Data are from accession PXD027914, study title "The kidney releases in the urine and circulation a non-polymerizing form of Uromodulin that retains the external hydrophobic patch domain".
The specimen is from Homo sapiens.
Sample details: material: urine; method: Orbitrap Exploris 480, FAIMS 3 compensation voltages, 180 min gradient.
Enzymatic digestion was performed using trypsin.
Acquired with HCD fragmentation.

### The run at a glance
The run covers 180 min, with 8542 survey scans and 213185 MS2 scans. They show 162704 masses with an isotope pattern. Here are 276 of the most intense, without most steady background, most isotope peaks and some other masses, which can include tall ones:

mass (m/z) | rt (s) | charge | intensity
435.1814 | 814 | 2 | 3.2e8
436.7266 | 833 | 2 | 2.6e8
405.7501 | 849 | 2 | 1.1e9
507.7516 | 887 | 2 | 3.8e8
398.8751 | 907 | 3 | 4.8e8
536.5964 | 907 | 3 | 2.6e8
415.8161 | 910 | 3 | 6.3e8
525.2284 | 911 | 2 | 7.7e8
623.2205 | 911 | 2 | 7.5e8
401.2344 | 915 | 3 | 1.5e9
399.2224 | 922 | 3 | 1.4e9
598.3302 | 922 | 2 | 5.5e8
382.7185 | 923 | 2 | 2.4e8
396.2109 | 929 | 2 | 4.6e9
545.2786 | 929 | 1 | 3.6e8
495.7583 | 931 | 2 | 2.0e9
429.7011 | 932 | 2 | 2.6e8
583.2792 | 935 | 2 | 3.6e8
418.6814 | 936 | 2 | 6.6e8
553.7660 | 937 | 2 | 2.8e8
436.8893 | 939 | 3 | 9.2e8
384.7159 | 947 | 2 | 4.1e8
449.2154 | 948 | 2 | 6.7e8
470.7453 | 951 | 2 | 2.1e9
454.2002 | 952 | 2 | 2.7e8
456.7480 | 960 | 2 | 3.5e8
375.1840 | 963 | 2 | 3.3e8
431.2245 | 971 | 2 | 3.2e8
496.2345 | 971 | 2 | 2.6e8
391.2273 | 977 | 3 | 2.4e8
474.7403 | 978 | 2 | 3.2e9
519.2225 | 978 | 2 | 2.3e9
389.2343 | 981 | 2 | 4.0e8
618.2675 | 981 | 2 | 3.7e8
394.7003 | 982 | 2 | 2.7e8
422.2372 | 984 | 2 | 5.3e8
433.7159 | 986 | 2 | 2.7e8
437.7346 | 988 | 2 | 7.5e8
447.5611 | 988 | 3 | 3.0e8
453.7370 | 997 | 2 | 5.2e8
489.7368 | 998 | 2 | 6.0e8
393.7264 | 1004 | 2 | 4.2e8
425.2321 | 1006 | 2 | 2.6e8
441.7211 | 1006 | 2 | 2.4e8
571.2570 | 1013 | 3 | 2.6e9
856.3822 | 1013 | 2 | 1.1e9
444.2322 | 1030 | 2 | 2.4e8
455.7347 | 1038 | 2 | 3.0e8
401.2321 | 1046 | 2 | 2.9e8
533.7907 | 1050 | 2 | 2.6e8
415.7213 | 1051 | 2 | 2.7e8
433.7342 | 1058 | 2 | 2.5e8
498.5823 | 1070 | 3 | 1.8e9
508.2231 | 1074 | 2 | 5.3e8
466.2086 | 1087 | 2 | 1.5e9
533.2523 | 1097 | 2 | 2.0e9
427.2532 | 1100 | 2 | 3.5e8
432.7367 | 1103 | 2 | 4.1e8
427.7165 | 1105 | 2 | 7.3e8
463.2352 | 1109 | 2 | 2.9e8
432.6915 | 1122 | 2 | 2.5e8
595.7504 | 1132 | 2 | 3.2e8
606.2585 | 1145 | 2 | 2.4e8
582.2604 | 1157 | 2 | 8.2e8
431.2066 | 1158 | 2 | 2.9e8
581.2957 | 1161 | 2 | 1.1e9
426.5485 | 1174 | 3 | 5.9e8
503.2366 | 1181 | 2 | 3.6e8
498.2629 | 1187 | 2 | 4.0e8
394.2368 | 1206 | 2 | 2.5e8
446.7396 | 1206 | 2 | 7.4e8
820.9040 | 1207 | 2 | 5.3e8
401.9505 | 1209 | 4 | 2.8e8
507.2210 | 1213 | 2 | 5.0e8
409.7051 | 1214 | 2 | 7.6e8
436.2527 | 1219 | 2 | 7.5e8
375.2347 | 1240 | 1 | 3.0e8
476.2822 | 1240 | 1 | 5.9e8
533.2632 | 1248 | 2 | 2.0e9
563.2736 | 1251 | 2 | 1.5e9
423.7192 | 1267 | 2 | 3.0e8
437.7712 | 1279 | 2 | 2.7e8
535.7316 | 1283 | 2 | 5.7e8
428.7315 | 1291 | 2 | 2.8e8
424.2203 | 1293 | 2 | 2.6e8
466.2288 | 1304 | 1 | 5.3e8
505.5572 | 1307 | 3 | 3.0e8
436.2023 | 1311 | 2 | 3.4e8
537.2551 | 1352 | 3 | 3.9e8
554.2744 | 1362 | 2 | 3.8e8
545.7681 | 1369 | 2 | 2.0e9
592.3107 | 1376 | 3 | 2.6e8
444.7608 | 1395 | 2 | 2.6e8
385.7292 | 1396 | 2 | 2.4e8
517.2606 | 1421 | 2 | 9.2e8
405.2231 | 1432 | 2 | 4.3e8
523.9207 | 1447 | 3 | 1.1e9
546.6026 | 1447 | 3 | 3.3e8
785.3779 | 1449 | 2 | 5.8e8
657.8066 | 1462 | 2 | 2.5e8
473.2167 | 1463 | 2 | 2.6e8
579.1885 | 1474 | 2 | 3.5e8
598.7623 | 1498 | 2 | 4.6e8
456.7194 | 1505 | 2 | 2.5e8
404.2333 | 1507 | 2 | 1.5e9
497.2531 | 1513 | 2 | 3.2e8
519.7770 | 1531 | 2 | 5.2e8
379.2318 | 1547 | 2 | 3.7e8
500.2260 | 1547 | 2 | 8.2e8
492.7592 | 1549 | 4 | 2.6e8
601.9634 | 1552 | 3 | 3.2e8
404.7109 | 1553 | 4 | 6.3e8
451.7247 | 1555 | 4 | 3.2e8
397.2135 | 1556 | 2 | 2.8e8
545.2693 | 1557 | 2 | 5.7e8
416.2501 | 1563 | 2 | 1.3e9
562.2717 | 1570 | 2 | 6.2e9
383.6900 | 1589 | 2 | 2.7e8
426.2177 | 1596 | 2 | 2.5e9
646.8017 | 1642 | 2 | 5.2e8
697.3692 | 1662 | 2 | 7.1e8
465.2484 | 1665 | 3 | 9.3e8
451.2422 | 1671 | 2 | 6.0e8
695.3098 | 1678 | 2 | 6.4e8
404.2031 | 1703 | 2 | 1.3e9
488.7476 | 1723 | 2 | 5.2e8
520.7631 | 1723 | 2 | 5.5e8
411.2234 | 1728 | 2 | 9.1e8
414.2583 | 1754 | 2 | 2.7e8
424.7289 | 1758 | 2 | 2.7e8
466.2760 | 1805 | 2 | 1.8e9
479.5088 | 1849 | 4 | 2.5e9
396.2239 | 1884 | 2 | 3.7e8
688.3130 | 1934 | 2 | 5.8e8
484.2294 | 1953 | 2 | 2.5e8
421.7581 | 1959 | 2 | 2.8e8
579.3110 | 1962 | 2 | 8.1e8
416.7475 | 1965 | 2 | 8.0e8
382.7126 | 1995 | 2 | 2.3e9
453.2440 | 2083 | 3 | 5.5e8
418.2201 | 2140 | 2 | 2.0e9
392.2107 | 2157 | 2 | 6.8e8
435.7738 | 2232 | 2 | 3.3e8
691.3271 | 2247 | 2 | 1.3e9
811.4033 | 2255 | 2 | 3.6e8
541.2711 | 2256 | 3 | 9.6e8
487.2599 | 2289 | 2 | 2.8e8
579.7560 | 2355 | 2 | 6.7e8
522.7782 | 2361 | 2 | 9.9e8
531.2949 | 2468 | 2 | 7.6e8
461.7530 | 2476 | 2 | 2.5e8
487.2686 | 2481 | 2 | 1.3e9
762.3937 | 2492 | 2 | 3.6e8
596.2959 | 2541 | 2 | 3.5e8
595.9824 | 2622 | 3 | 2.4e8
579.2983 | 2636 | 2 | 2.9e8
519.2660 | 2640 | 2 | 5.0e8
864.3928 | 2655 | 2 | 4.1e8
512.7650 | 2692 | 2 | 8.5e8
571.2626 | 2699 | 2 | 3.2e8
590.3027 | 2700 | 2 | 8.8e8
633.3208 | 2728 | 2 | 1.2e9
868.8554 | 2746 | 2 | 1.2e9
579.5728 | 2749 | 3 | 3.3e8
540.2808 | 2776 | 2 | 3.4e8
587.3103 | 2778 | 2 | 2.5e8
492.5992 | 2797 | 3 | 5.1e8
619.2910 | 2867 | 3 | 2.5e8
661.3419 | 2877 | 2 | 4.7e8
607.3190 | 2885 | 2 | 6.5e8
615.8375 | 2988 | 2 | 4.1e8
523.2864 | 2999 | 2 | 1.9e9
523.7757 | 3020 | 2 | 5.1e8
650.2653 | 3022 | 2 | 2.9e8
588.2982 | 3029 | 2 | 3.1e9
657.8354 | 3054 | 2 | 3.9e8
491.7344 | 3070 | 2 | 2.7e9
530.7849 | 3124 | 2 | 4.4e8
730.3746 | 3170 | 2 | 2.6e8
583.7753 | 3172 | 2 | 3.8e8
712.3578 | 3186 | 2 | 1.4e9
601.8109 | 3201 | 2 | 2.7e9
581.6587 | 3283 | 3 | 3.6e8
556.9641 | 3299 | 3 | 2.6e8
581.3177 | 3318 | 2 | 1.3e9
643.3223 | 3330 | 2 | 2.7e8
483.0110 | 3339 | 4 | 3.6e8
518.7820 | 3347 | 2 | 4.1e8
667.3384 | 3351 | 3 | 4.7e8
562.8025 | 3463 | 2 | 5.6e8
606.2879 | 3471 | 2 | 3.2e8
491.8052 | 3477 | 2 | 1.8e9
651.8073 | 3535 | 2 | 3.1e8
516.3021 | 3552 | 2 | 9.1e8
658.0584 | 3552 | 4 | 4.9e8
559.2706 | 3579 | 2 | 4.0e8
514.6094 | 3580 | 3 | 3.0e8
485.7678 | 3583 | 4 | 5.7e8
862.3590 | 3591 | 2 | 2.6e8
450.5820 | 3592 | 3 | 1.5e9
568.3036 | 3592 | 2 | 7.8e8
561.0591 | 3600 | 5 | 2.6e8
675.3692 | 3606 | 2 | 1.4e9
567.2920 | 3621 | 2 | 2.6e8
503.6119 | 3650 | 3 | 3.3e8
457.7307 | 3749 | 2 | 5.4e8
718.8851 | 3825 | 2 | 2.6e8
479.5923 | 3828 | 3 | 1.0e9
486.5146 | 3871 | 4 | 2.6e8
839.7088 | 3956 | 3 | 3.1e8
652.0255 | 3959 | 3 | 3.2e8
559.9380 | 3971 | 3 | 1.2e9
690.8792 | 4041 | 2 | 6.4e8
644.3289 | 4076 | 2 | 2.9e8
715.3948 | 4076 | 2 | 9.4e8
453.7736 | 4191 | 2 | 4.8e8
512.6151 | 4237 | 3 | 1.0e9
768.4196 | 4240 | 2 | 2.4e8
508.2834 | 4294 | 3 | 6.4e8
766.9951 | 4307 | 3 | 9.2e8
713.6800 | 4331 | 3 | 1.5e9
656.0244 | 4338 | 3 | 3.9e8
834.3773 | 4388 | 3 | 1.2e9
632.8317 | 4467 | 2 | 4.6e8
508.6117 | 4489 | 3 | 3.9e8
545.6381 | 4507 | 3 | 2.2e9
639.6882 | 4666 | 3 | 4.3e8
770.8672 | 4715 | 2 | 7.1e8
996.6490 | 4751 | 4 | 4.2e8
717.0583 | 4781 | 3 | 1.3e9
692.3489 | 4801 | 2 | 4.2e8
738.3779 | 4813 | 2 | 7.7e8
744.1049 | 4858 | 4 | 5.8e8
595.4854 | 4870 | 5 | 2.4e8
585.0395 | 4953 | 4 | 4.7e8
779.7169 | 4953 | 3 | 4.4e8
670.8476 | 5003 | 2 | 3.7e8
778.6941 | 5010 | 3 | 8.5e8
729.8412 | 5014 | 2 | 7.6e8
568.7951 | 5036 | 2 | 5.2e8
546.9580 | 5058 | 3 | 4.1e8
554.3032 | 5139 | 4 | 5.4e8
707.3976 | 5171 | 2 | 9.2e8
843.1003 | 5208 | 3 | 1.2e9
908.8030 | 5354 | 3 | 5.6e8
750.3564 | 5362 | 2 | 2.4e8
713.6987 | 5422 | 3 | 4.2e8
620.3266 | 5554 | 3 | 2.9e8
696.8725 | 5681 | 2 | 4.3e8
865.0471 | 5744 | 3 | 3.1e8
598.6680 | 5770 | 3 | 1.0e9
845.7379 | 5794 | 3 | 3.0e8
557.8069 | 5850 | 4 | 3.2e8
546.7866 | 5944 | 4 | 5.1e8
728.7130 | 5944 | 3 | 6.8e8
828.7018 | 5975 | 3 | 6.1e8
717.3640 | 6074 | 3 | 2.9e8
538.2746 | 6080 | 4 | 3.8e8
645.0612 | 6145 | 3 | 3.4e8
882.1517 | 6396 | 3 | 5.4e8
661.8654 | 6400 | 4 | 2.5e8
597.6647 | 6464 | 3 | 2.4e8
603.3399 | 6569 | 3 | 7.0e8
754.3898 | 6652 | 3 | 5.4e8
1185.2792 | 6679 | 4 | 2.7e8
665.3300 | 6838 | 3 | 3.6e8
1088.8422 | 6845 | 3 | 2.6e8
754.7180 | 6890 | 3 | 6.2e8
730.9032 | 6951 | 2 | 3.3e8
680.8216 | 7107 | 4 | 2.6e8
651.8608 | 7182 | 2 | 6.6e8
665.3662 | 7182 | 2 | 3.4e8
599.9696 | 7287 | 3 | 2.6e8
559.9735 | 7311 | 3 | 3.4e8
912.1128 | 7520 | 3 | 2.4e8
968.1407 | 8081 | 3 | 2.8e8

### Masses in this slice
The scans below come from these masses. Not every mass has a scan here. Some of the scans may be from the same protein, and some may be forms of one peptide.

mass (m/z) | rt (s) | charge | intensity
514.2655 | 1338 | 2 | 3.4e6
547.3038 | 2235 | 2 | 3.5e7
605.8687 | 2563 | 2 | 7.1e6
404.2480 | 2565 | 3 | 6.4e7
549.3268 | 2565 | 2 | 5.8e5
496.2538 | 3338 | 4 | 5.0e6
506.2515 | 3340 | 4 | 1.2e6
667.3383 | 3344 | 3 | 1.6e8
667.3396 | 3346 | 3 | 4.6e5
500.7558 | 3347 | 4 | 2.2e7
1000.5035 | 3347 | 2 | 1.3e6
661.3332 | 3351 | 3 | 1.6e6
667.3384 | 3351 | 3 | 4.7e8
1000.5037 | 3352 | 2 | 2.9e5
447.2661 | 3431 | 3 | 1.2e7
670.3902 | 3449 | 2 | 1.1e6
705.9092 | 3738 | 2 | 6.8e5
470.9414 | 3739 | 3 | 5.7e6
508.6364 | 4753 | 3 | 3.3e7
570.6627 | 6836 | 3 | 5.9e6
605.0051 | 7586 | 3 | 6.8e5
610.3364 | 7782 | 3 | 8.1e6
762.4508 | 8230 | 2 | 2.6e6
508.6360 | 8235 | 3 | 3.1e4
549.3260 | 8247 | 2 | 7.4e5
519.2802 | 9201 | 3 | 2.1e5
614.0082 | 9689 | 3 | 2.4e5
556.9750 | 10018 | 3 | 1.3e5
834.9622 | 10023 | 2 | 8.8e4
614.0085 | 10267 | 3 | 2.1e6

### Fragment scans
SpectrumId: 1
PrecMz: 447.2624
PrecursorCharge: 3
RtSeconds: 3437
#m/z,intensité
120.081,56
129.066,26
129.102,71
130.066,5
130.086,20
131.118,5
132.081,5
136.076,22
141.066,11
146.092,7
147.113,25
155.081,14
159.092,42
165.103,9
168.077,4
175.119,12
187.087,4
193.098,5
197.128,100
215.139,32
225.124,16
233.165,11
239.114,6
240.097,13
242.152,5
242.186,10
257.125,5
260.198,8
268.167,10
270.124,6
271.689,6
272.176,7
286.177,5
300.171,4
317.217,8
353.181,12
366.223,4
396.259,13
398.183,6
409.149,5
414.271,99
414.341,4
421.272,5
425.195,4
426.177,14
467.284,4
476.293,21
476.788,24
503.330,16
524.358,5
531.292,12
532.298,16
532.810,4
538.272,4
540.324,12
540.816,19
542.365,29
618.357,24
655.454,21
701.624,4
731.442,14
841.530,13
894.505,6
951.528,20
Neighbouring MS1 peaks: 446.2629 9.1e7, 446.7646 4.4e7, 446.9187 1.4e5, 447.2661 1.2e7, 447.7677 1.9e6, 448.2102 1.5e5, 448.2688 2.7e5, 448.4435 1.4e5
Explained peaks: 129.102 y1-H2O, 130.086 y1-NH3, 147.113 y1, 159.092 Imm-W, 215.139 a2, 225.124 b2-H2O, 242.186 y2-H2O, 260.198 y2, 268.167 PGL internal, 271.689 y5(2+), 317.217 y3, 353.181 b3-H2O, 396.259 y4-H2O, 414.271 y4, 421.272 y7(2+), 476.788 y8-NH3(2+), 540.816 y9-NH3(2+), 542.365 y5, 655.454 y6, 841.530 y7
Shortlist:
- ELQQWLKPGLK - very high, 99%

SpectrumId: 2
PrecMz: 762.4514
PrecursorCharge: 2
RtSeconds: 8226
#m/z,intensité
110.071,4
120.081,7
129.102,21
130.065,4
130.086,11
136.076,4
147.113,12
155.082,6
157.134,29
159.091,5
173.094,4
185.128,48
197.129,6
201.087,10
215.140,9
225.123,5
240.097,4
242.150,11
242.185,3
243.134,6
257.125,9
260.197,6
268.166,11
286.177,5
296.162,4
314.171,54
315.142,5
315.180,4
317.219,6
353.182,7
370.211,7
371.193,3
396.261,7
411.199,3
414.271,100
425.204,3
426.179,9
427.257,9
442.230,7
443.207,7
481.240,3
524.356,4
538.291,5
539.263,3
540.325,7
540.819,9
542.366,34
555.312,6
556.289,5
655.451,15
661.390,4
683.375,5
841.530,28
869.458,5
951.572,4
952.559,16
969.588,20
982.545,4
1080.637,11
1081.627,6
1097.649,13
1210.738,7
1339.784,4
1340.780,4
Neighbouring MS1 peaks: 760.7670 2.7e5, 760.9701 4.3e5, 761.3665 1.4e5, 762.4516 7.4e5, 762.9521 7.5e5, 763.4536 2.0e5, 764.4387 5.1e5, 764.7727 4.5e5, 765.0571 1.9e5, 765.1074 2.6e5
Relative to scan 1, this peptide measures about 184.12 Da heavier. Shared peaks include that scan's y1, y2, y3, y4, y5, y6 and y7.
Explained peaks: 129.102 y1-H2O, 130.086 y1-NH3, 147.113 y1, 155.082 PG internal, 157.134 a2, 159.091 Imm-W, 173.094 AE-CO internal, 185.128 b2, 201.087 AE internal, 215.140 EL-CO internal, 225.123 EL-H2O internal, 242.150 LQ internal, 242.185 y2-H2O, 243.134 EL internal, 257.125 QQ internal, 260.197 y2, 268.166 PGL internal, 286.177 a3, 296.162 b3-H2O, 314.171 b3, 317.219 y3, 353.182 ELQ-H2O internal, 370.211 LQQ internal, 371.193 ELQ internal, 396.261 y4-H2O, 414.271 y4, 427.257 b4, 442.230 AELQ internal, 443.207 QQW internal, 538.291 b5-NH3, 540.819 y9-NH3(2+), 542.366 y5, 555.312 b5, 556.289 LQQW internal, 655.451 y6, 661.390 y11-H2O(2+), 683.375 b6, 841.530 y7, 869.458 b7, 952.559 y8-NH3, 969.588 y8, 982.545 b8, 1097.649 y9, 1210.738 y10, 1339.784 y11, 1340.780 y11 iso1
Shortlist:
- LAELQQWLKPGLK - very high, 99%

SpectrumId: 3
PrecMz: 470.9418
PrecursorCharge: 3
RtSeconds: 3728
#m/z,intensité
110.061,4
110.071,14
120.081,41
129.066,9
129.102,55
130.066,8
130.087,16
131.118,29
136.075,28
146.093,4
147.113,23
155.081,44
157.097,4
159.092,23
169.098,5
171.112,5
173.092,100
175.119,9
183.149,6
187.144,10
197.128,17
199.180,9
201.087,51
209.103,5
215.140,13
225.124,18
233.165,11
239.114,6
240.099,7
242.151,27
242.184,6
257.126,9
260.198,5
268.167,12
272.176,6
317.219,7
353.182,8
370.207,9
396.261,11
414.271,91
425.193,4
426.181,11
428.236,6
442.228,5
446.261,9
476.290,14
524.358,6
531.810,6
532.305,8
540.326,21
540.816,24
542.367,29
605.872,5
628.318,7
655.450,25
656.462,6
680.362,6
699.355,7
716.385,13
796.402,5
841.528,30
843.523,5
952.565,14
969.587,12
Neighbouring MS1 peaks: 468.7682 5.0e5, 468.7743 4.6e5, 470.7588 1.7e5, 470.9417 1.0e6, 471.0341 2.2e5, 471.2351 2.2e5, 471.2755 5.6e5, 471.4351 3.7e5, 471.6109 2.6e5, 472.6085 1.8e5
Relative to scan 1, the neutral mass is about 71.04 Da heavier. Recurring here: scan 1's y1, y2, y3, y4, y5, y6 and y7.
Explained peaks: 129.102 y1-H2O, 130.087 y1-NH3, 147.113 y1, 155.081 PG internal, 159.092 Imm-W, 171.112 GL internal, 173.092 a2, 201.087 b2, 242.151 LQ internal, 257.126 QQ internal, 260.198 y2, 268.167 PGL internal, 317.219 y3, 370.207 LQQ internal, 396.261 y4-H2O, 414.271 y4, 442.228 b4, 540.816 y9-NH3(2+), 542.367 y5, 605.872 y10(2+), 655.450 y6, 841.528 y7, 952.565 y8-NH3, 969.587 y8
Shortlist:
- AELQQWLKPGLK - very high, 99%

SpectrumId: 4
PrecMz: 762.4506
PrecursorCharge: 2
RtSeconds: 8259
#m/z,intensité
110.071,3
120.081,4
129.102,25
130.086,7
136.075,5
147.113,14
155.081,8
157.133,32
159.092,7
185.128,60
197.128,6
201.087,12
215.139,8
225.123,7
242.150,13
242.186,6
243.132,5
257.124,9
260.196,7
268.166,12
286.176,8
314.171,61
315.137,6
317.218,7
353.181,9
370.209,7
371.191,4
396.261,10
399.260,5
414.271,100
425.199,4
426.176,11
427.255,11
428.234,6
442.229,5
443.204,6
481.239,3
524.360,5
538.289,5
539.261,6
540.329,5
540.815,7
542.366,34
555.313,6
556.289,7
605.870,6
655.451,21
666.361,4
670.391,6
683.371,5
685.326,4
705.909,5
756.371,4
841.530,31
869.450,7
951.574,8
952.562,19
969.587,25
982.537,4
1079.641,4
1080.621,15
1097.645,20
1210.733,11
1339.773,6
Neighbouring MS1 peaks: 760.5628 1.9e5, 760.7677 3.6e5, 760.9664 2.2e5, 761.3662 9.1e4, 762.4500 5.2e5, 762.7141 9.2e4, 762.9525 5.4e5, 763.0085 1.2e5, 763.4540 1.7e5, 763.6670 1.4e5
Same precursor as scan 2. Shared peaks include scan 2's y4, y5, y6, y7, y8, y9, y10 and y11.
Explained peaks: 129.102 y1-H2O, 130.086 y1-NH3, 147.113 y1, 155.081 PG internal, 157.133 a2, 159.092 Imm-W, 185.128 b2, 201.087 AE internal, 215.139 EL-CO internal, 225.123 EL-H2O internal, 242.150 LQ internal, 242.186 y2-H2O, 243.132 EL internal, 257.124 QQ internal, 260.196 y2, 268.166 PGL internal, 286.176 a3, 314.171 b3, 317.218 y3, 353.181 ELQ-H2O internal, 370.209 LQQ internal, 371.191 ELQ internal, 396.261 y4-H2O, 399.260 a4, 414.271 y4, 427.255 b4, 442.229 AELQ internal, 443.204 QQW internal, 538.289 b5-NH3, 540.815 y9-NH3(2+), 542.366 y5, 555.313 b5, 556.289 LQQW internal, 605.870 y10(2+), 655.451 y6, 670.391 y11(2+), 683.371 b6, 705.909 y12(2+), 841.530 y7, 869.450 b7, 952.562 y8-NH3, 969.587 y8, 982.537 b8, 1080.621 y9-NH3, 1097.645 y9, 1210.733 y10, 1339.773 y11
Shortlist:
- LAELQQWLKPGLK - very high, 99%

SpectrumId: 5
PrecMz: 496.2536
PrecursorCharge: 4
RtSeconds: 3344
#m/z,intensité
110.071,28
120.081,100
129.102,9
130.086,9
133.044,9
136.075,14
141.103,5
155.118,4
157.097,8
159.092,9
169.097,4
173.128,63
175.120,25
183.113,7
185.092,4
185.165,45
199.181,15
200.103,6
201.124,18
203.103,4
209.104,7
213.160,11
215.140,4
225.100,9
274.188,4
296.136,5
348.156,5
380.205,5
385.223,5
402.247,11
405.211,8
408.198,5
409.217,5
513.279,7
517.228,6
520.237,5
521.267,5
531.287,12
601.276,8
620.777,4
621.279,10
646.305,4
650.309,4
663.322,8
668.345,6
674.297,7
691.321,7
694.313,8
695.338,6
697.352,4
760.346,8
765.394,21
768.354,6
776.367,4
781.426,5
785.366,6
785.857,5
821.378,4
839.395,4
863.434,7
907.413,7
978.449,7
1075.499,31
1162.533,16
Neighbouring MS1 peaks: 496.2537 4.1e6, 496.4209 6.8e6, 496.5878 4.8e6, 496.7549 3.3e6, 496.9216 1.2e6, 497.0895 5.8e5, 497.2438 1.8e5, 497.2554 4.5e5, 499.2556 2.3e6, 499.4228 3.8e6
Explained peaks: no ion series assigned
Shortlist: unknown

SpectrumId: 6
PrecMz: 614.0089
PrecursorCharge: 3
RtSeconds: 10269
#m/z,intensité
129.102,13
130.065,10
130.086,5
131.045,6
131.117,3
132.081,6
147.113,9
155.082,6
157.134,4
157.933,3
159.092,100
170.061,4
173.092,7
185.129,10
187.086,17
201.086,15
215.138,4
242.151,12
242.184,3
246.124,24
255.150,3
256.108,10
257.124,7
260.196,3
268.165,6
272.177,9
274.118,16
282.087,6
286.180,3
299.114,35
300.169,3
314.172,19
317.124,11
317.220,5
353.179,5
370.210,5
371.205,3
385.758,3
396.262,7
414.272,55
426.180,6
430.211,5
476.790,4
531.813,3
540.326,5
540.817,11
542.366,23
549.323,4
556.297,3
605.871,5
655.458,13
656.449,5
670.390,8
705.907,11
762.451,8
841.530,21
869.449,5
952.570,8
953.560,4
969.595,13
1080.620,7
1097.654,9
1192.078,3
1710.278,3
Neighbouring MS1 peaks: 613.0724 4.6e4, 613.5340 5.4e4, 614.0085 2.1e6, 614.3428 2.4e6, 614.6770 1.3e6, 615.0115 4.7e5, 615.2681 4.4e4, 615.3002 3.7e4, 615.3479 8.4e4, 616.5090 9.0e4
Against scan 2, the neutral mass is about 316.12 Da heavier. Recurring here: that scan's y2, y3, y4, y5, y6, y7, y8 and y9.
Explained peaks: 129.102 y1-H2O, 130.086 y1-NH3, 131.045 b1, 147.113 y1, 155.082 PG internal, 157.134 LA-CO internal, 159.092 Imm-W, 173.092 AE-CO internal, 185.129 LA internal, 201.086 AE internal, 242.151 LQ internal, 257.124 QQ internal, 260.196 y2, 268.165 PGL internal, 272.177 WL-CO internal, 299.114 b2-H2O, 300.169 WL internal, 314.172 LAE internal, 317.124 b2, 317.220 y3, 370.210 LQQ internal, 371.205 WLA internal, 396.262 y4-H2O, 414.272 y4, 430.211 b3, 476.790 y8-NH3(2+), 540.817 y9-NH3(2+), 542.366 y5, 549.323 y9(2+), 605.871 y10(2+), 655.458 y6, 670.390 y11(2+), 705.907 y12(2+), 762.451 y13(2+), 841.530 y7, 952.570 y8-NH3, 969.595 y8, 1080.620 y9-NH3, 1097.654 y9
Shortlist:
- (carb)-SWLAELQQWLKPGLK - high, 90%

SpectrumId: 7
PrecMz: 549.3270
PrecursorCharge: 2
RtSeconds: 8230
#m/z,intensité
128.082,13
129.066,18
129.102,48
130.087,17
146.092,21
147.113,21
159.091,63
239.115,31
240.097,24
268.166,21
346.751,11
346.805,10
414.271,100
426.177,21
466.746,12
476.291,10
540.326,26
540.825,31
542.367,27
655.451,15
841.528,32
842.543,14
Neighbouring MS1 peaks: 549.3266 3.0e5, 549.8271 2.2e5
Relative to scan 1, the neutral mass is about 242.13 Da lighter. Recurring here: that scan's y1, y4, y5, y6 and y7.
Explained peaks: 129.102 y1-H2O, 130.087 y1-NH3, 147.113 y1, 159.091 Imm-W, 239.115 b2-H2O, 240.097 b2-NH3, 268.166 PGL internal, 414.271 y4, 426.177 b3-NH3, 540.326 p-H2O(2+), 540.825 p-H2O(2+) iso1, 542.367 y5, 655.451 y6, 841.528 y7
Shortlist:
- QQWLKPGLK - very high, 99%

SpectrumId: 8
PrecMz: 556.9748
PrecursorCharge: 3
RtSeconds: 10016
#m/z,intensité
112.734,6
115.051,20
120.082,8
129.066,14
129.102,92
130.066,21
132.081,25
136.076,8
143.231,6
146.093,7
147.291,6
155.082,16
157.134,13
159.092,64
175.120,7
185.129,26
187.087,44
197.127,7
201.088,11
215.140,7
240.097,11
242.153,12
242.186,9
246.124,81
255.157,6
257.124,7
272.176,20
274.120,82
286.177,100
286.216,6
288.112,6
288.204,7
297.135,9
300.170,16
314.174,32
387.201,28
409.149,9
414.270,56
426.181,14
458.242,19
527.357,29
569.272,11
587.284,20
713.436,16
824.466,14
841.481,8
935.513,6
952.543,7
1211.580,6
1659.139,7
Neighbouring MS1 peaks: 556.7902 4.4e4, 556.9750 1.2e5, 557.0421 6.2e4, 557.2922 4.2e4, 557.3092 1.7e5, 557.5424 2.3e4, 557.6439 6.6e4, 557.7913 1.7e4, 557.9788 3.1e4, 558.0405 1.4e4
Explained peaks: 155.082 PG internal, 157.134 LA-CO internal, 159.092 Imm-W, 185.129 LA internal, 201.088 AE internal, 242.186 LK internal, 246.124 a2, 257.124 QQ internal, 272.176 WL-CO internal, 274.120 b2, 286.177 y3, 300.170 WL internal, 314.174 LAE internal, 387.201 b3, 414.270 y4, 458.242 b4, 527.357 y5, 569.272 b5-H2O, 587.284 b5, 713.436 y6, 824.466 y7-NH3
Shortlist:
- SWLAELQQWLKPGL - very high, 99%

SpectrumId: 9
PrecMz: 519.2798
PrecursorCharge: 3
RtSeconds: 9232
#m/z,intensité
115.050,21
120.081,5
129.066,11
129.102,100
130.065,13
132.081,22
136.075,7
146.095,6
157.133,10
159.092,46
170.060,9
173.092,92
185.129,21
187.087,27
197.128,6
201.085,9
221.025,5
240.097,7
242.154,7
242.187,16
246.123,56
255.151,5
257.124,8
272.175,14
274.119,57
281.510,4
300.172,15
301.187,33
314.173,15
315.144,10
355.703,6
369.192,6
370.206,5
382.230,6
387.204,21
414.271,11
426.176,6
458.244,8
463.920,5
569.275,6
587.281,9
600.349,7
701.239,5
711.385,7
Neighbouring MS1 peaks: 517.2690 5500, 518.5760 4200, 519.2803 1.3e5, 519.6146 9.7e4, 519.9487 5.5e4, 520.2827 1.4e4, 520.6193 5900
Compared with scan 8, the neutral mass is about 113.08 Da lighter. The peaks in common include scan 8's b2, b3, b4 and b5. Moved by the same mass: that scan's y3 to 173.092 (y2 here), y4 to 301.187 (y3 here), y5 to 414.271 (y4 here), y6 to 600.349 (y5 here).
Explained peaks: 157.133 LA-CO internal, 159.092 Imm-W, 173.092 y2, 185.129 LA internal, 201.085 AE internal, 242.187 LK internal, 246.123 a2, 257.124 QQ internal, 272.175 WL-CO internal, 274.119 b2, 300.172 WL internal, 301.187 y3, 314.173 LAE internal, 315.144 QW internal, 369.192 b3-H2O, 370.206 LQQ internal, 387.204 b3, 414.271 y4, 458.244 b4, 569.275 b5-H2O, 587.281 b5, 600.349 y5, 711.385 y6-NH3
Shortlist:
- SWLAELQQWLKPG - very high, 99%

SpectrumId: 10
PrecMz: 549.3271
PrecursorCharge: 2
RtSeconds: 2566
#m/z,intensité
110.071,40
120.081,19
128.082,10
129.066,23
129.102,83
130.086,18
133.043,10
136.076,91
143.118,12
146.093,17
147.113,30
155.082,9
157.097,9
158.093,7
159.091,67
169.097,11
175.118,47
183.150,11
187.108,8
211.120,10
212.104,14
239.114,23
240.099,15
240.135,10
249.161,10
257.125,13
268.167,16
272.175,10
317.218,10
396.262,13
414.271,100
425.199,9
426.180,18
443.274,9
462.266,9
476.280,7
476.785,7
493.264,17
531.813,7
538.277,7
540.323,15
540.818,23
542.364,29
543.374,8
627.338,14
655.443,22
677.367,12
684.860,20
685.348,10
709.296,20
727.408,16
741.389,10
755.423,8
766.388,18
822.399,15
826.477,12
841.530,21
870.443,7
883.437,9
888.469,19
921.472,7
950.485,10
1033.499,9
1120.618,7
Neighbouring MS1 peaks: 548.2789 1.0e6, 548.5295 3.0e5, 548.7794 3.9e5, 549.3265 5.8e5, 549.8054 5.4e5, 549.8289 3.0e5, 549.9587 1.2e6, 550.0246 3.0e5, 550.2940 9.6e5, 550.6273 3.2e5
The same precursor as scan 7, but 94 min earlier. The peaks in common include that scan's y1, y4, y5, y6 and y7.
Explained peaks: 129.102 y1-H2O, 130.086 y1-NH3, 147.113 y1, 159.091 Imm-W, 239.114 b2-H2O, 240.099 b2-NH3, 257.125 b2, 268.167 PGL internal, 317.218 y3, 396.262 y4-H2O, 414.271 y4, 426.180 b3-NH3, 476.280 b8(2+), 476.785 y8-NH3(2+), 538.277 b4-H2O, 540.323 p-H2O(2+), 540.818 p-NH3(2+), 542.364 y5, 655.443 y6, 841.530 y7
Shortlist:
- QQWLKPGLK - very high, 99%

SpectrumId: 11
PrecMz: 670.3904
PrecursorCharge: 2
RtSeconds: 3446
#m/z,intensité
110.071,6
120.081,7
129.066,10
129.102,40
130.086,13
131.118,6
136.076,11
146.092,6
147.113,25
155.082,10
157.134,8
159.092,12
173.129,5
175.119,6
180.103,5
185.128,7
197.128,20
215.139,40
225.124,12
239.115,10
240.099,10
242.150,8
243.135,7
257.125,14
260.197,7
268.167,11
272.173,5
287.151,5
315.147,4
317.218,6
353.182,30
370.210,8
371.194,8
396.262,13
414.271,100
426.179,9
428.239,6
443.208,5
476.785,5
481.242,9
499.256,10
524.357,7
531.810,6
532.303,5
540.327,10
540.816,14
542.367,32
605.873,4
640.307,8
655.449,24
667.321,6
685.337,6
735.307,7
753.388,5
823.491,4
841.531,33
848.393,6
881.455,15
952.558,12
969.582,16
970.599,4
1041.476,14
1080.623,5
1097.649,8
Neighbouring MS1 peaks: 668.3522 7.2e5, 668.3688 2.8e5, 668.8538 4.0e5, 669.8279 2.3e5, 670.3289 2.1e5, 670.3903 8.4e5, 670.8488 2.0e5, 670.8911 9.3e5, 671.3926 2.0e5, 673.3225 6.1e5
Same neutral mass as scan 1, at another charge and at about the same time. Recurring here: that scan's y1, y2, y3, y4, y5, y6 and y7.
Explained peaks: 129.102 y1-H2O, 130.086 y1-NH3, 147.113 y1, 155.082 PG internal, 159.092 Imm-W, 215.139 a2, 225.124 b2-H2O, 242.150 LQ internal, 243.135 b2, 257.125 QQ internal, 260.197 y2, 268.167 PGL internal, 287.151 QW-CO internal, 315.147 QW internal, 317.218 y3, 353.182 b3-H2O, 370.210 LQQ internal, 371.194 b3, 396.262 y4-H2O, 414.271 y4, 443.208 QQW internal, 476.785 y8-NH3(2+), 481.242 b4-H2O, 499.256 b4, 540.816 y9-NH3(2+), 542.367 y5, 605.873 y10(2+), 655.449 y6, 667.321 b5-H2O, 685.337 b5, 841.531 y7, 952.558 y8-NH3, 969.582 y8, 1080.623 y9-NH3, 1097.649 y9
Shortlist:
- ELQQWLKPGLK - very high, 99%

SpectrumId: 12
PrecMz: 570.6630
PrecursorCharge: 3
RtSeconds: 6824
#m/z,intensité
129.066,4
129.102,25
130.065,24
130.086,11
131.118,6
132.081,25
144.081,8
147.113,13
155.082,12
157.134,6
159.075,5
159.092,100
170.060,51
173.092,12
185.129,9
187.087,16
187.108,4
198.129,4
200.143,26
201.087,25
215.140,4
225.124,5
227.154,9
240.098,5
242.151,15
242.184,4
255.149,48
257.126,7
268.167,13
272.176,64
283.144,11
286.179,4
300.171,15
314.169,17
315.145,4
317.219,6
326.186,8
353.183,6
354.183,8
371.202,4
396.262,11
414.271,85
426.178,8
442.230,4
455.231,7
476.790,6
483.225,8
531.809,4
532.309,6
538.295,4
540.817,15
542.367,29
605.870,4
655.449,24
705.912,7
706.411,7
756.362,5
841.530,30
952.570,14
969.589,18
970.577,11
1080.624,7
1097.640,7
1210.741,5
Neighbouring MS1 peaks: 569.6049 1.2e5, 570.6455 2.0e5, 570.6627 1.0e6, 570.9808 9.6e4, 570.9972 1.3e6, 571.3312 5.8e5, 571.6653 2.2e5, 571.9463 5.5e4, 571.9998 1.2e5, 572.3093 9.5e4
Compared with scan 2, the neutral mass is about 186.08 Da heavier. Shared peaks include that scan's y3, y4, y5, y6, y7, y8, y9 and y10.
Explained peaks: 129.102 y1-H2O, 130.086 y1-NH3, 147.113 y1, 155.082 PG internal, 157.134 LA-CO internal, 159.092 Imm-W, 173.092 AE-CO internal, 185.129 LA internal, 201.087 AE internal, 242.151 LQ internal, 257.126 QQ internal, 268.167 PGL internal, 272.176 a2, 300.171 b2, 314.169 LAE internal, 315.145 QW internal, 317.219 y3, 396.262 y4-H2O, 414.271 y4, 442.230 AELQ internal, 476.790 y8-NH3(2+), 540.817 y9-NH3(2+), 542.367 y5, 605.870 y10(2+), 655.449 y6, 705.912 y12(2+), 706.411 y12(2+) iso1, 841.530 y7, 952.570 y8-NH3, 969.589 y8, 1080.624 y9-NH3, 1097.640 y9, 1210.741 y10
Shortlist:
- WLAELQQWLKPGLK - very high, 99%

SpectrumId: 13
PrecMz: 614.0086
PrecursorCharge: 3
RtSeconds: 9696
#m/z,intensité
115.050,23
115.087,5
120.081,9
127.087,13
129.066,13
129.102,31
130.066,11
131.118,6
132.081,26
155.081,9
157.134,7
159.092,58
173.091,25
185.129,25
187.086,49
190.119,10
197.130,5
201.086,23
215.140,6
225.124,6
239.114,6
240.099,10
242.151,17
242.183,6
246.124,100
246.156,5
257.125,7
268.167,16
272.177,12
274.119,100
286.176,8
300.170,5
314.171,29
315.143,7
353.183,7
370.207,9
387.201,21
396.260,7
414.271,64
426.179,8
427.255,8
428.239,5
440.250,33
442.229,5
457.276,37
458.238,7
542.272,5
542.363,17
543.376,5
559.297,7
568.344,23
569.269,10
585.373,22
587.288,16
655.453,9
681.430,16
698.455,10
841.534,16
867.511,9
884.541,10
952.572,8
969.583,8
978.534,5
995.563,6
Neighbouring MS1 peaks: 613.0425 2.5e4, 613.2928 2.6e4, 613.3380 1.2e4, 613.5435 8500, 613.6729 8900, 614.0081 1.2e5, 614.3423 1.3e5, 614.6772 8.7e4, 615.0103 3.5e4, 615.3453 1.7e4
Relative to scan 8, the neutral mass is about 171.10 Da heavier. The peaks in common include that scan's b2, b3, b4 and b5. Shifted by that mass: that scan's y4 to 585.373 (y5 here), y5 to 698.455 (y6 here), y6 to 884.541 (y7 here).
Explained peaks: 127.087 PG-CO internal, 129.102 y1-H2O, 155.081 PG internal, 157.134 LA-CO internal, 159.092 Imm-W, 173.091 AE-CO internal, 185.129 LA internal, 201.086 AE internal, 242.151 LQ internal, 246.124 a2, 257.125 QQ internal, 268.167 PGL internal, 272.177 WL-CO internal, 274.119 b2, 300.170 WL internal, 314.171 LAE internal, 315.143 QW internal, 370.207 LQQ internal, 387.201 b3, 396.260 y4-H2O, 414.271 y4, 427.255 LAEL internal, 442.229 AELQ internal, 458.238 b4, 568.344 y5-NH3, 569.269 b5-H2O, 585.373 y5, 587.288 b5, 681.430 y6-NH3, 698.455 y6, 867.511 y7-NH3, 884.541 y7, 995.563 y8-NH3
Shortlist:
- SWLAELQQWLK(carb)PGLK - low, 55%
- SWLAELQQWLKPGLK(carb) - very low, 35%
The site of the modification is ambiguous.

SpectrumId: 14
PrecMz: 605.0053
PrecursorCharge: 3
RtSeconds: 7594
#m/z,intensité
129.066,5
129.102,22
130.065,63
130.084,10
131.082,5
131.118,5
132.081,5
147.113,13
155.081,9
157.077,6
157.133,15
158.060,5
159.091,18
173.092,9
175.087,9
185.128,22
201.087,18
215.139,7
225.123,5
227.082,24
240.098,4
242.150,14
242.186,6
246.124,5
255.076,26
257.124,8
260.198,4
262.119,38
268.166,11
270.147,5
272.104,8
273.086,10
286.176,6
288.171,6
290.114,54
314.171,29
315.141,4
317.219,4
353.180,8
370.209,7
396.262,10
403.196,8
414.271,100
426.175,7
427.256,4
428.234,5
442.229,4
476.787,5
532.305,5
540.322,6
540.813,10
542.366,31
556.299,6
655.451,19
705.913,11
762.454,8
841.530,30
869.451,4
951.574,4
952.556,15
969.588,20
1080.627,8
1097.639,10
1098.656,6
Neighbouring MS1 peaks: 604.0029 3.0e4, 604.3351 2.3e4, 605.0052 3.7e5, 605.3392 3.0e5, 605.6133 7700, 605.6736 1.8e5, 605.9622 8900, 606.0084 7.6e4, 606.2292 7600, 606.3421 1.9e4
Compared with scan 6, the neutral mass is about 27.01 Da lighter. Shared peaks include scan 6's y4, y5, y6, y7, y8, y9, y12(2+) and y13(2+). Moved by the same mass: scan 6's b2 to 290.114, b3 to 403.196.
Explained peaks: 129.102 y1-H2O, 130.084 y1-NH3, 147.113 y1, 155.081 PG internal, 157.133 LA-CO internal, 159.091 Imm-W, 173.092 AE-CO internal, 185.128 LA internal, 201.087 AE internal, 242.150 LQ internal, 242.186 y2-H2O, 257.124 QQ internal, 260.198 y2, 262.119 a2, 268.166 PGL internal, 272.104 b2-H2O, 290.114 b2, 314.171 LAE internal, 317.219 y3, 370.209 LQQ internal, 396.262 y4-H2O, 403.196 b3, 414.271 y4, 427.256 LAEL internal, 442.229 AELQ internal, 476.787 y8-NH3(2+), 540.813 y9-NH3(2+), 542.366 y5, 655.451 y6, 705.913 y12(2+), 762.454 y13(2+), 841.530 y7, 952.556 y8-NH3, 969.588 y8, 1080.627 y9-NH3, 1097.639 y9
Shortlist:
- SW(ox)LAELQQWLKPGLK - moderate, 75%

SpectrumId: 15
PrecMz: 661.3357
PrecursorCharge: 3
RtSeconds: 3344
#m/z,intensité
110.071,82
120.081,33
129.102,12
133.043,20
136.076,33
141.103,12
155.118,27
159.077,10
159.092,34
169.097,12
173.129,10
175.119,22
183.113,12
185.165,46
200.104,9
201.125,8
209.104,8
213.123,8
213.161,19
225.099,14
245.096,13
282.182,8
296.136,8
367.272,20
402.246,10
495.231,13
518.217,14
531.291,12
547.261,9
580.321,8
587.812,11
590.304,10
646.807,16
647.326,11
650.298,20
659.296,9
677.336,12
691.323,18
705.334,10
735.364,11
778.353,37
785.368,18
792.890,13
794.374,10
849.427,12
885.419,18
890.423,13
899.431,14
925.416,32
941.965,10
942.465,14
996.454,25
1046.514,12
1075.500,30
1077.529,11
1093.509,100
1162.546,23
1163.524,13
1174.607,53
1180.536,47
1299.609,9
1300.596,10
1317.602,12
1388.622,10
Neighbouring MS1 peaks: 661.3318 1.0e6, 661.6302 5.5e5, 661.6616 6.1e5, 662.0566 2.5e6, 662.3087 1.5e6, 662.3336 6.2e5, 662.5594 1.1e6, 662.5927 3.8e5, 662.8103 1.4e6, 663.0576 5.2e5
Explained peaks: no ion series assigned
Shortlist: no confident match

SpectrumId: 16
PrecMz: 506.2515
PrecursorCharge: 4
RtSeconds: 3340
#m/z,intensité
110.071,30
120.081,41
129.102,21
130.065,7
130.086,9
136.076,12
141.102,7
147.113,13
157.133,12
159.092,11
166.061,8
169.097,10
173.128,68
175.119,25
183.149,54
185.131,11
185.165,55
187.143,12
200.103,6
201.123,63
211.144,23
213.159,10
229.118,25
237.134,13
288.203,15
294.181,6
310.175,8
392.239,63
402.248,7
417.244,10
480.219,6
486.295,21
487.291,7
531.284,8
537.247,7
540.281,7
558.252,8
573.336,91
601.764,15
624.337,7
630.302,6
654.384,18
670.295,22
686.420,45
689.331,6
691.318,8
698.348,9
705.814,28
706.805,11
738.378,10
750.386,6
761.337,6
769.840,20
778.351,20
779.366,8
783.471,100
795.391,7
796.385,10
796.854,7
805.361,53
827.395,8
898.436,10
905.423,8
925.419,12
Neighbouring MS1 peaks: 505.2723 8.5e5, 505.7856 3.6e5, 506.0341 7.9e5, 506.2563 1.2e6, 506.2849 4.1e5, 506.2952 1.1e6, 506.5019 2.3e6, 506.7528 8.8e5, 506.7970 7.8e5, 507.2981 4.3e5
Explained peaks: no ion series assigned
Shortlist: unknown

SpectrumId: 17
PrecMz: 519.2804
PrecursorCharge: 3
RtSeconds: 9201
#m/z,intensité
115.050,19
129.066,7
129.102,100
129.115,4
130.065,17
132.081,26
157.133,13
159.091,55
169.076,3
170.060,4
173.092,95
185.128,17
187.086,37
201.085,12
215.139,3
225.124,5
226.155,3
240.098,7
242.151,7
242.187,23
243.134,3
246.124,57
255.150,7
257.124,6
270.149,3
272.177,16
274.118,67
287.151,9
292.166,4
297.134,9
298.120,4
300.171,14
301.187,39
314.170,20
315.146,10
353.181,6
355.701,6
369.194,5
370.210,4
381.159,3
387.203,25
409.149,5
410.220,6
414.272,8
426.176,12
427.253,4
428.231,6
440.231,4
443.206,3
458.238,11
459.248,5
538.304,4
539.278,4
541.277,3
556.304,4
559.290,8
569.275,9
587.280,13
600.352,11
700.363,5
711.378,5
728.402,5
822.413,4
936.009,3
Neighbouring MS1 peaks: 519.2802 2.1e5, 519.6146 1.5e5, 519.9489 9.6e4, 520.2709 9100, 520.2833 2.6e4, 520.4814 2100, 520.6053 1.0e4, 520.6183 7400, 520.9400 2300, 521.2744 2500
The same precursor as scan 9. Shared peaks include scan 9's b2, b3, b4, b5, y2, y3, y4 and y5.
Explained peaks: 157.133 LA-CO internal, 159.091 Imm-W, 173.092 y2, 185.128 LA internal, 201.085 AE internal, 215.139 EL-CO internal, 225.124 EL-H2O internal, 226.155 KP internal, 242.151 LQ internal, 242.187 LK internal, 243.134 EL internal, 246.124 a2, 257.124 QQ internal, 272.177 WL-CO internal, 274.118 b2, 287.151 QW-CO internal, 292.166 y5-NH3(2+), 300.171 WL internal, 301.187 y3, 314.170 LAE internal, 315.146 QW internal, 369.194 b3-H2O, 370.210 LQQ internal, 387.203 b3, 414.272 y4, 427.253 LAEL internal, 428.231 QWL internal, 440.231 b4-H2O, 443.206 QQW internal, 458.238 b4, 559.290 a5, 569.275 b5-H2O, 587.280 b5, 600.352 y5, 700.363 b6, 711.378 y6-NH3, 728.402 y6
Shortlist:
- SWLAELQQWLKPG - very high, 99%

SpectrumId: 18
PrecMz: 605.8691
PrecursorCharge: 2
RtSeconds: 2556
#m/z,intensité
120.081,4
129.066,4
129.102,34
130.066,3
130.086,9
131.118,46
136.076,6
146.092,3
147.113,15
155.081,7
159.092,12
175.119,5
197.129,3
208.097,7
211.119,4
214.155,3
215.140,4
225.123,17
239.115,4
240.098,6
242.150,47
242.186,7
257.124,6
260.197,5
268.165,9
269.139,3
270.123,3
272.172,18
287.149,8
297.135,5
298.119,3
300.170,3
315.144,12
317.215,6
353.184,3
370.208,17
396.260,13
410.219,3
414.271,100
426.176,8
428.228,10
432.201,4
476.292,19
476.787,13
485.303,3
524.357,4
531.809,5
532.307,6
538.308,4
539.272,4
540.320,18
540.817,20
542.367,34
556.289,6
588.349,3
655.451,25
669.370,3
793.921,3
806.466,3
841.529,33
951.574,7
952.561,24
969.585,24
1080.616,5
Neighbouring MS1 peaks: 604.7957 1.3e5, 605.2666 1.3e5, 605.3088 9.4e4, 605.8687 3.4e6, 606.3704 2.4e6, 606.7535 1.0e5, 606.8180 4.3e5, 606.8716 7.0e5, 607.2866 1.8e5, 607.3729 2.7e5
Against scan 10, the neutral mass is about 113.08 Da heavier. The two peak together, so the shorter may have broken off the longer in the ion source. Recurring here: that scan's y1, y3, y4, y5, y6 and y7. Moved by the same mass: that scan's b2 to 370.208 (b3 here).
Explained peaks: 129.102 y1-H2O, 130.086 y1-NH3, 147.113 y1, 155.081 PG internal, 159.092 Imm-W, 214.155 a2, 225.123 b2-NH3, 242.150 b2, 242.186 y2-H2O, 257.124 QQ internal, 260.197 y2, 268.165 PGL internal, 287.149 QW-CO internal, 300.170 WL internal, 315.144 QW internal, 317.215 y3, 353.184 b3-NH3, 370.208 b3, 396.260 y4-H2O, 414.271 y4, 428.228 QWL internal, 476.787 y8-NH3(2+), 485.303 y8(2+), 540.817 y9-NH3(2+), 542.367 y5, 556.289 b4, 655.451 y6, 669.370 b5, 841.529 y7, 952.561 y8-NH3, 969.585 y8, 1080.616 y9-NH3
Shortlist:
- LQQWLKPGLK - very high, 99%

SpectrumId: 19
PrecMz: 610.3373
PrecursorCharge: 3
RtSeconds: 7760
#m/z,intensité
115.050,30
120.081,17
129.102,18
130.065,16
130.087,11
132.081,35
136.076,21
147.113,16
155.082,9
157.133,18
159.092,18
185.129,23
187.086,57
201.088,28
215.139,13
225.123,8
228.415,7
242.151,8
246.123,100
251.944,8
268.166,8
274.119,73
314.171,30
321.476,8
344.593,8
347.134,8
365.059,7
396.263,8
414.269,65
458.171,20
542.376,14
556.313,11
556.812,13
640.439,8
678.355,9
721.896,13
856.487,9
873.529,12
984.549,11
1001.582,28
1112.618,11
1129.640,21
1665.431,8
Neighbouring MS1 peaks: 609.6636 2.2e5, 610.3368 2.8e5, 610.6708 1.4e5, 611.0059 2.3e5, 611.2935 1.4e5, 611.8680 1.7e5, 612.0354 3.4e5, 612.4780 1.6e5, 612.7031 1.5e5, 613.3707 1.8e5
Compared with scan 6, this peptide measures about 11.01 Da lighter. Shared peaks include scan 6's y1, y4 and y5.
Explained peaks: 129.102 y1-H2O, 130.087 y1-NH3, 147.113 y1, 155.082 PG internal, 157.133 LA-CO internal, 159.092 Imm-W, 185.129 LA internal, 201.088 AE internal, 242.151 LQ internal, 246.123 a2, 268.166 PGL internal, 274.119 b2, 314.171 LAE internal, 347.134 QW(diox) internal, 396.263 y4-H2O, 414.269 y4, 542.376 y5, 556.812 y9-NH3(2+), 721.896 y12(2+), 856.487 y7-NH3, 873.529 y7, 984.549 y8-NH3, 1001.582 y8, 1112.618 y9-NH3, 1129.640 y9
Shortlist:
- SWLAELQQW(diox)LKPGLK - high, 90%

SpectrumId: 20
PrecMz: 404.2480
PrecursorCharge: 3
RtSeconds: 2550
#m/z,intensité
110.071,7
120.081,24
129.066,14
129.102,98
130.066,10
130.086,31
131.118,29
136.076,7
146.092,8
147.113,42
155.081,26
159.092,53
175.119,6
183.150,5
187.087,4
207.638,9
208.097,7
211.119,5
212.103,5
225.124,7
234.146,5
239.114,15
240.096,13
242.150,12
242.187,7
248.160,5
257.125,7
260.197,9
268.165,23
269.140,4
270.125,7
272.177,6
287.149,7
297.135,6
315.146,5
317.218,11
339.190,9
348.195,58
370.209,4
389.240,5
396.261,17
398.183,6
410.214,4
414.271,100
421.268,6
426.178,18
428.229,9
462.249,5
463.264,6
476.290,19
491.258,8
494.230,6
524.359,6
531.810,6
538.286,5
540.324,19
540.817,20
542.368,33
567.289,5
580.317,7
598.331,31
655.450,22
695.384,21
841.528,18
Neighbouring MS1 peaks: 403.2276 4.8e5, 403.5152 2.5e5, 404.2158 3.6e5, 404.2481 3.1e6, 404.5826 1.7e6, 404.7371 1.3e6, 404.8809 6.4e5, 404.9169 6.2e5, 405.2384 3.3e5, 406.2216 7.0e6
Same neutral mass as scan 18, in a different charge state and at about the same time. Shared peaks include scan 18's b3, y1, y2, y3, y4, y5, y6 and y7.
Explained peaks: 129.102 y1-H2O, 130.086 y1-NH3, 147.113 y1, 159.092 Imm-W, 207.638 y4(2+), 225.124 b2-NH3, 242.150 b2, 242.187 y2-H2O, 260.197 y2, 268.165 PGL internal, 317.218 y3, 370.209 b3, 396.261 y4-H2O, 414.271 y4, 421.268 y7(2+), 428.229 QWL internal, 540.817 y9-NH3(2+), 542.368 y5, 655.450 y6, 841.528 y7
Shortlist:
- LQQWLKPGLK - very high, 99%

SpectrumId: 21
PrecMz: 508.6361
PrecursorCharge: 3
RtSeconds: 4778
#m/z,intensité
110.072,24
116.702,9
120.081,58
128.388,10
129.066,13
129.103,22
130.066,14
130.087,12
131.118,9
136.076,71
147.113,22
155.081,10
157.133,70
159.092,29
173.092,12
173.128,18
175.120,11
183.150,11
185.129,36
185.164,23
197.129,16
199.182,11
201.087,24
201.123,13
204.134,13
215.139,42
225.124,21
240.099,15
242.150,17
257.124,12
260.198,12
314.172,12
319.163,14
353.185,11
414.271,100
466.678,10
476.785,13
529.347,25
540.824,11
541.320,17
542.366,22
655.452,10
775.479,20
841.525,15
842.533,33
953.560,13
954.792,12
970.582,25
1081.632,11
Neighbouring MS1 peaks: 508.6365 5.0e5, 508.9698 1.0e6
The same neutral mass as scan 4, at another charge, but 58 min earlier. Shared peaks include that scan's b2, b3, y1, y2, y4, y5, y6 and y7.
Explained peaks: 129.103 y1-H2O, 130.087 y1-NH3, 147.113 y1, 157.133 a2, 159.092 Imm-W, 185.129 b2, 260.198 y2, 314.172 b3, 414.271 y4, 476.785 y8-NH3(2+), 542.366 y5, 655.452 y6, 841.525 y7
Shortlist:
- LAELQQWLKPGLK - very high, 99%

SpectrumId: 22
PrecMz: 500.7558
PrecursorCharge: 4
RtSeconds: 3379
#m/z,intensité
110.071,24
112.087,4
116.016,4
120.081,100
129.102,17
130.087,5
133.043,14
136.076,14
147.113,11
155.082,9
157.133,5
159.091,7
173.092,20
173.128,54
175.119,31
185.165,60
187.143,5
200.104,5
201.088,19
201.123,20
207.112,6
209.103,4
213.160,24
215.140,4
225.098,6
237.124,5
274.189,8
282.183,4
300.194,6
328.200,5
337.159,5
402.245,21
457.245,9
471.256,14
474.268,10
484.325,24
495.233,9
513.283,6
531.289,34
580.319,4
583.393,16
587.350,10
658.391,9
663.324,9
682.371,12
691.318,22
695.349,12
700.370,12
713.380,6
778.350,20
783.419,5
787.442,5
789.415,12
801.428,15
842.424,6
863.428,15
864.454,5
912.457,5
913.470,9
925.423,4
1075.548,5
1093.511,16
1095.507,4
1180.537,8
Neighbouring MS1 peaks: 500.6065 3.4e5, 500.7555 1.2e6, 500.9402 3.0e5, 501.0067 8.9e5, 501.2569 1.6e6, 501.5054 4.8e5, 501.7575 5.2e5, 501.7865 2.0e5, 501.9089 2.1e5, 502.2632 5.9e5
Explained peaks: 110.071 Imm-H, 112.087 Imm-R-NH3, 120.081 Imm-F, 133.043 Imm-C(cam), 173.128 LS-CO internal, 175.119 y1, 185.165 a2, 200.104 AQ internal, 201.123 LS internal, 209.103 AH internal, 213.160 b2, 225.098 HS internal, 274.189 y2, 282.183 b3-H2O, 300.194 b3, 337.159 y5-H2O(2+), 402.245 y3, 513.283 y4-H2O, 531.289 y4, 691.318 y5, 778.350 y6, 925.423 y7, 1093.511 y9, 1180.537 y10
Shortlist:
- VLSIAQAHSPAFSC(cam)EQVR - very high, 99%

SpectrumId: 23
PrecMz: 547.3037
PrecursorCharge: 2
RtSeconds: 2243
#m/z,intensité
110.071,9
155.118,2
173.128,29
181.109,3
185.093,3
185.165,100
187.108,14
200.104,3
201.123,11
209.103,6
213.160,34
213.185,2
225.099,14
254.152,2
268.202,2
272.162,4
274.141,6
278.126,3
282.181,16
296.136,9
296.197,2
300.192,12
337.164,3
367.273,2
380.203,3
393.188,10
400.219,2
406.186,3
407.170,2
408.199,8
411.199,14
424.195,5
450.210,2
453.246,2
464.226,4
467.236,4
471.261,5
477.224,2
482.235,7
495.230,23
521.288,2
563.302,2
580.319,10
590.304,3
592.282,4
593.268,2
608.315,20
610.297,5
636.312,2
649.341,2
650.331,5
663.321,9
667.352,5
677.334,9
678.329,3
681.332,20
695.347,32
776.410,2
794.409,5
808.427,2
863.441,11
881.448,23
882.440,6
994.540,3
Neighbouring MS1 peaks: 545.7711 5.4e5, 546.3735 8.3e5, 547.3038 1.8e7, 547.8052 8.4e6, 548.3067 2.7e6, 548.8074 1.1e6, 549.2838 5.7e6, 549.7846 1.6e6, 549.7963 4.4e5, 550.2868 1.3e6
Relative to scan 22, the neutral mass is about 906.40 Da lighter. Shared peaks include scan 22's b2 and b3. Moved by the same mass: that scan's y9 to 187.108 (y2 here), y10 to 274.141 (y3 here).
Explained peaks: 110.071 Imm-H, 173.128 LS-CO internal, 181.109 AH-CO internal, 185.093 SP internal, 185.165 a2, 187.108 y2, 200.104 AQ internal, 201.123 LS internal, 209.103 AH internal, 213.160 b2, 225.099 HS internal, 254.152 SIA-H2O internal, 272.162 SIA internal, 274.141 y3, 278.126 AHS-H2O internal, 282.181 b3-H2O, 296.136 AHS internal, 300.192 b3, 337.164 QAH internal, 393.188 y4-H2O, 400.219 SIAQ internal, 408.199 AQAH internal, 411.199 y4, 424.195 QAHS internal, 464.226 y5-H2O, 482.235 y5, 592.282 y6-H2O, 593.268 y6-NH3, 610.297 y6, 663.321 y7-H2O, 681.332 y7, 776.410 y8-H2O, 794.409 y8, 863.441 y9-H2O, 881.448 y9, 994.540 y10
Shortlist:
- VLSIAQAHSPA - very high, 99%

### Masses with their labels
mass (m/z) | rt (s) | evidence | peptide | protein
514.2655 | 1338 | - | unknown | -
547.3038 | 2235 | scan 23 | VLSIAQAHSPA | CD14
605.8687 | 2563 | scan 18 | LQQWLKPGLK | CD14
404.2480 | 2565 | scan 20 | LQQWLKPGLK | CD14
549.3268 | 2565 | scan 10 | QQWLKPGLK | CD14
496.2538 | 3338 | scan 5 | unknown | -
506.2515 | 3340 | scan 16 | unknown | -
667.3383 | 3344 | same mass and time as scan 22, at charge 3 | VLSIAQAHSPAFSC(cam)EQVR | CD14
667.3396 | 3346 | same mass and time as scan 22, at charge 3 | VLSIAQAHSPAFSC(cam)EQVR | CD14
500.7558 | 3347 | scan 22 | VLSIAQAHSPAFSC(cam)EQVR | CD14
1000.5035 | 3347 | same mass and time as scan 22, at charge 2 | VLSIAQAHSPAFSC(cam)EQVR | CD14
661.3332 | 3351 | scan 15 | unknown | -
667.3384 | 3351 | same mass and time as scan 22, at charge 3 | VLSIAQAHSPAFSC(cam)EQVR | CD14
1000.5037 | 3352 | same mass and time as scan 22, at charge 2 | VLSIAQAHSPAFSC(cam)EQVR | CD14
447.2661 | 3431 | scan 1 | ELQQWLKPGLK | CD14
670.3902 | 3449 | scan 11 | ELQQWLKPGLK | CD14
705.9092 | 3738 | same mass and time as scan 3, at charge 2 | AELQQWLKPGLK | CD14
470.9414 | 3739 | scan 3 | AELQQWLKPGLK | CD14
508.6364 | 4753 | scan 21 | LAELQQWLKPGLK | CD14
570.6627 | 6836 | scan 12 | WLAELQQWLKPGLK | CD14
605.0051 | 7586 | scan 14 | SW(ox)LAELQQWLKPGLK (uncertain) | CD14, if the peptide is right
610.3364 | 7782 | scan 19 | SWLAELQQW(diox)LKPGLK | CD14
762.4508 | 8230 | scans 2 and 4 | LAELQQWLKPGLK | CD14
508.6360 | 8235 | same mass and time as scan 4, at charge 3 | LAELQQWLKPGLK | CD14
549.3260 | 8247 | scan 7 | QQWLKPGLK | CD14
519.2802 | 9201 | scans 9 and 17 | SWLAELQQWLKPG | CD14
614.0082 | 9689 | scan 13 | SWLAELQQWLK(carb)PGLK (site uncertain) | CD14
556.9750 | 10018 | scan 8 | SWLAELQQWLKPGL | CD14
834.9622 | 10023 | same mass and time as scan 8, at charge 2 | SWLAELQQWLKPGL | CD14
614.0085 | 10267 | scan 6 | (carb)-SWLAELQQWLKPGLK | CD14

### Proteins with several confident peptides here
- Scans 1, 2, 3, 4, 6, 7, 8, 9, 10, 11, 12, 13, 17, 18, 19, 20, 21, 22 and 23: 11 peptides of Monocyte differentiation antigen CD14 (CD14, P08571). These scans cover residues 159-191 of its 375 residues. Scan 14 may belong here too.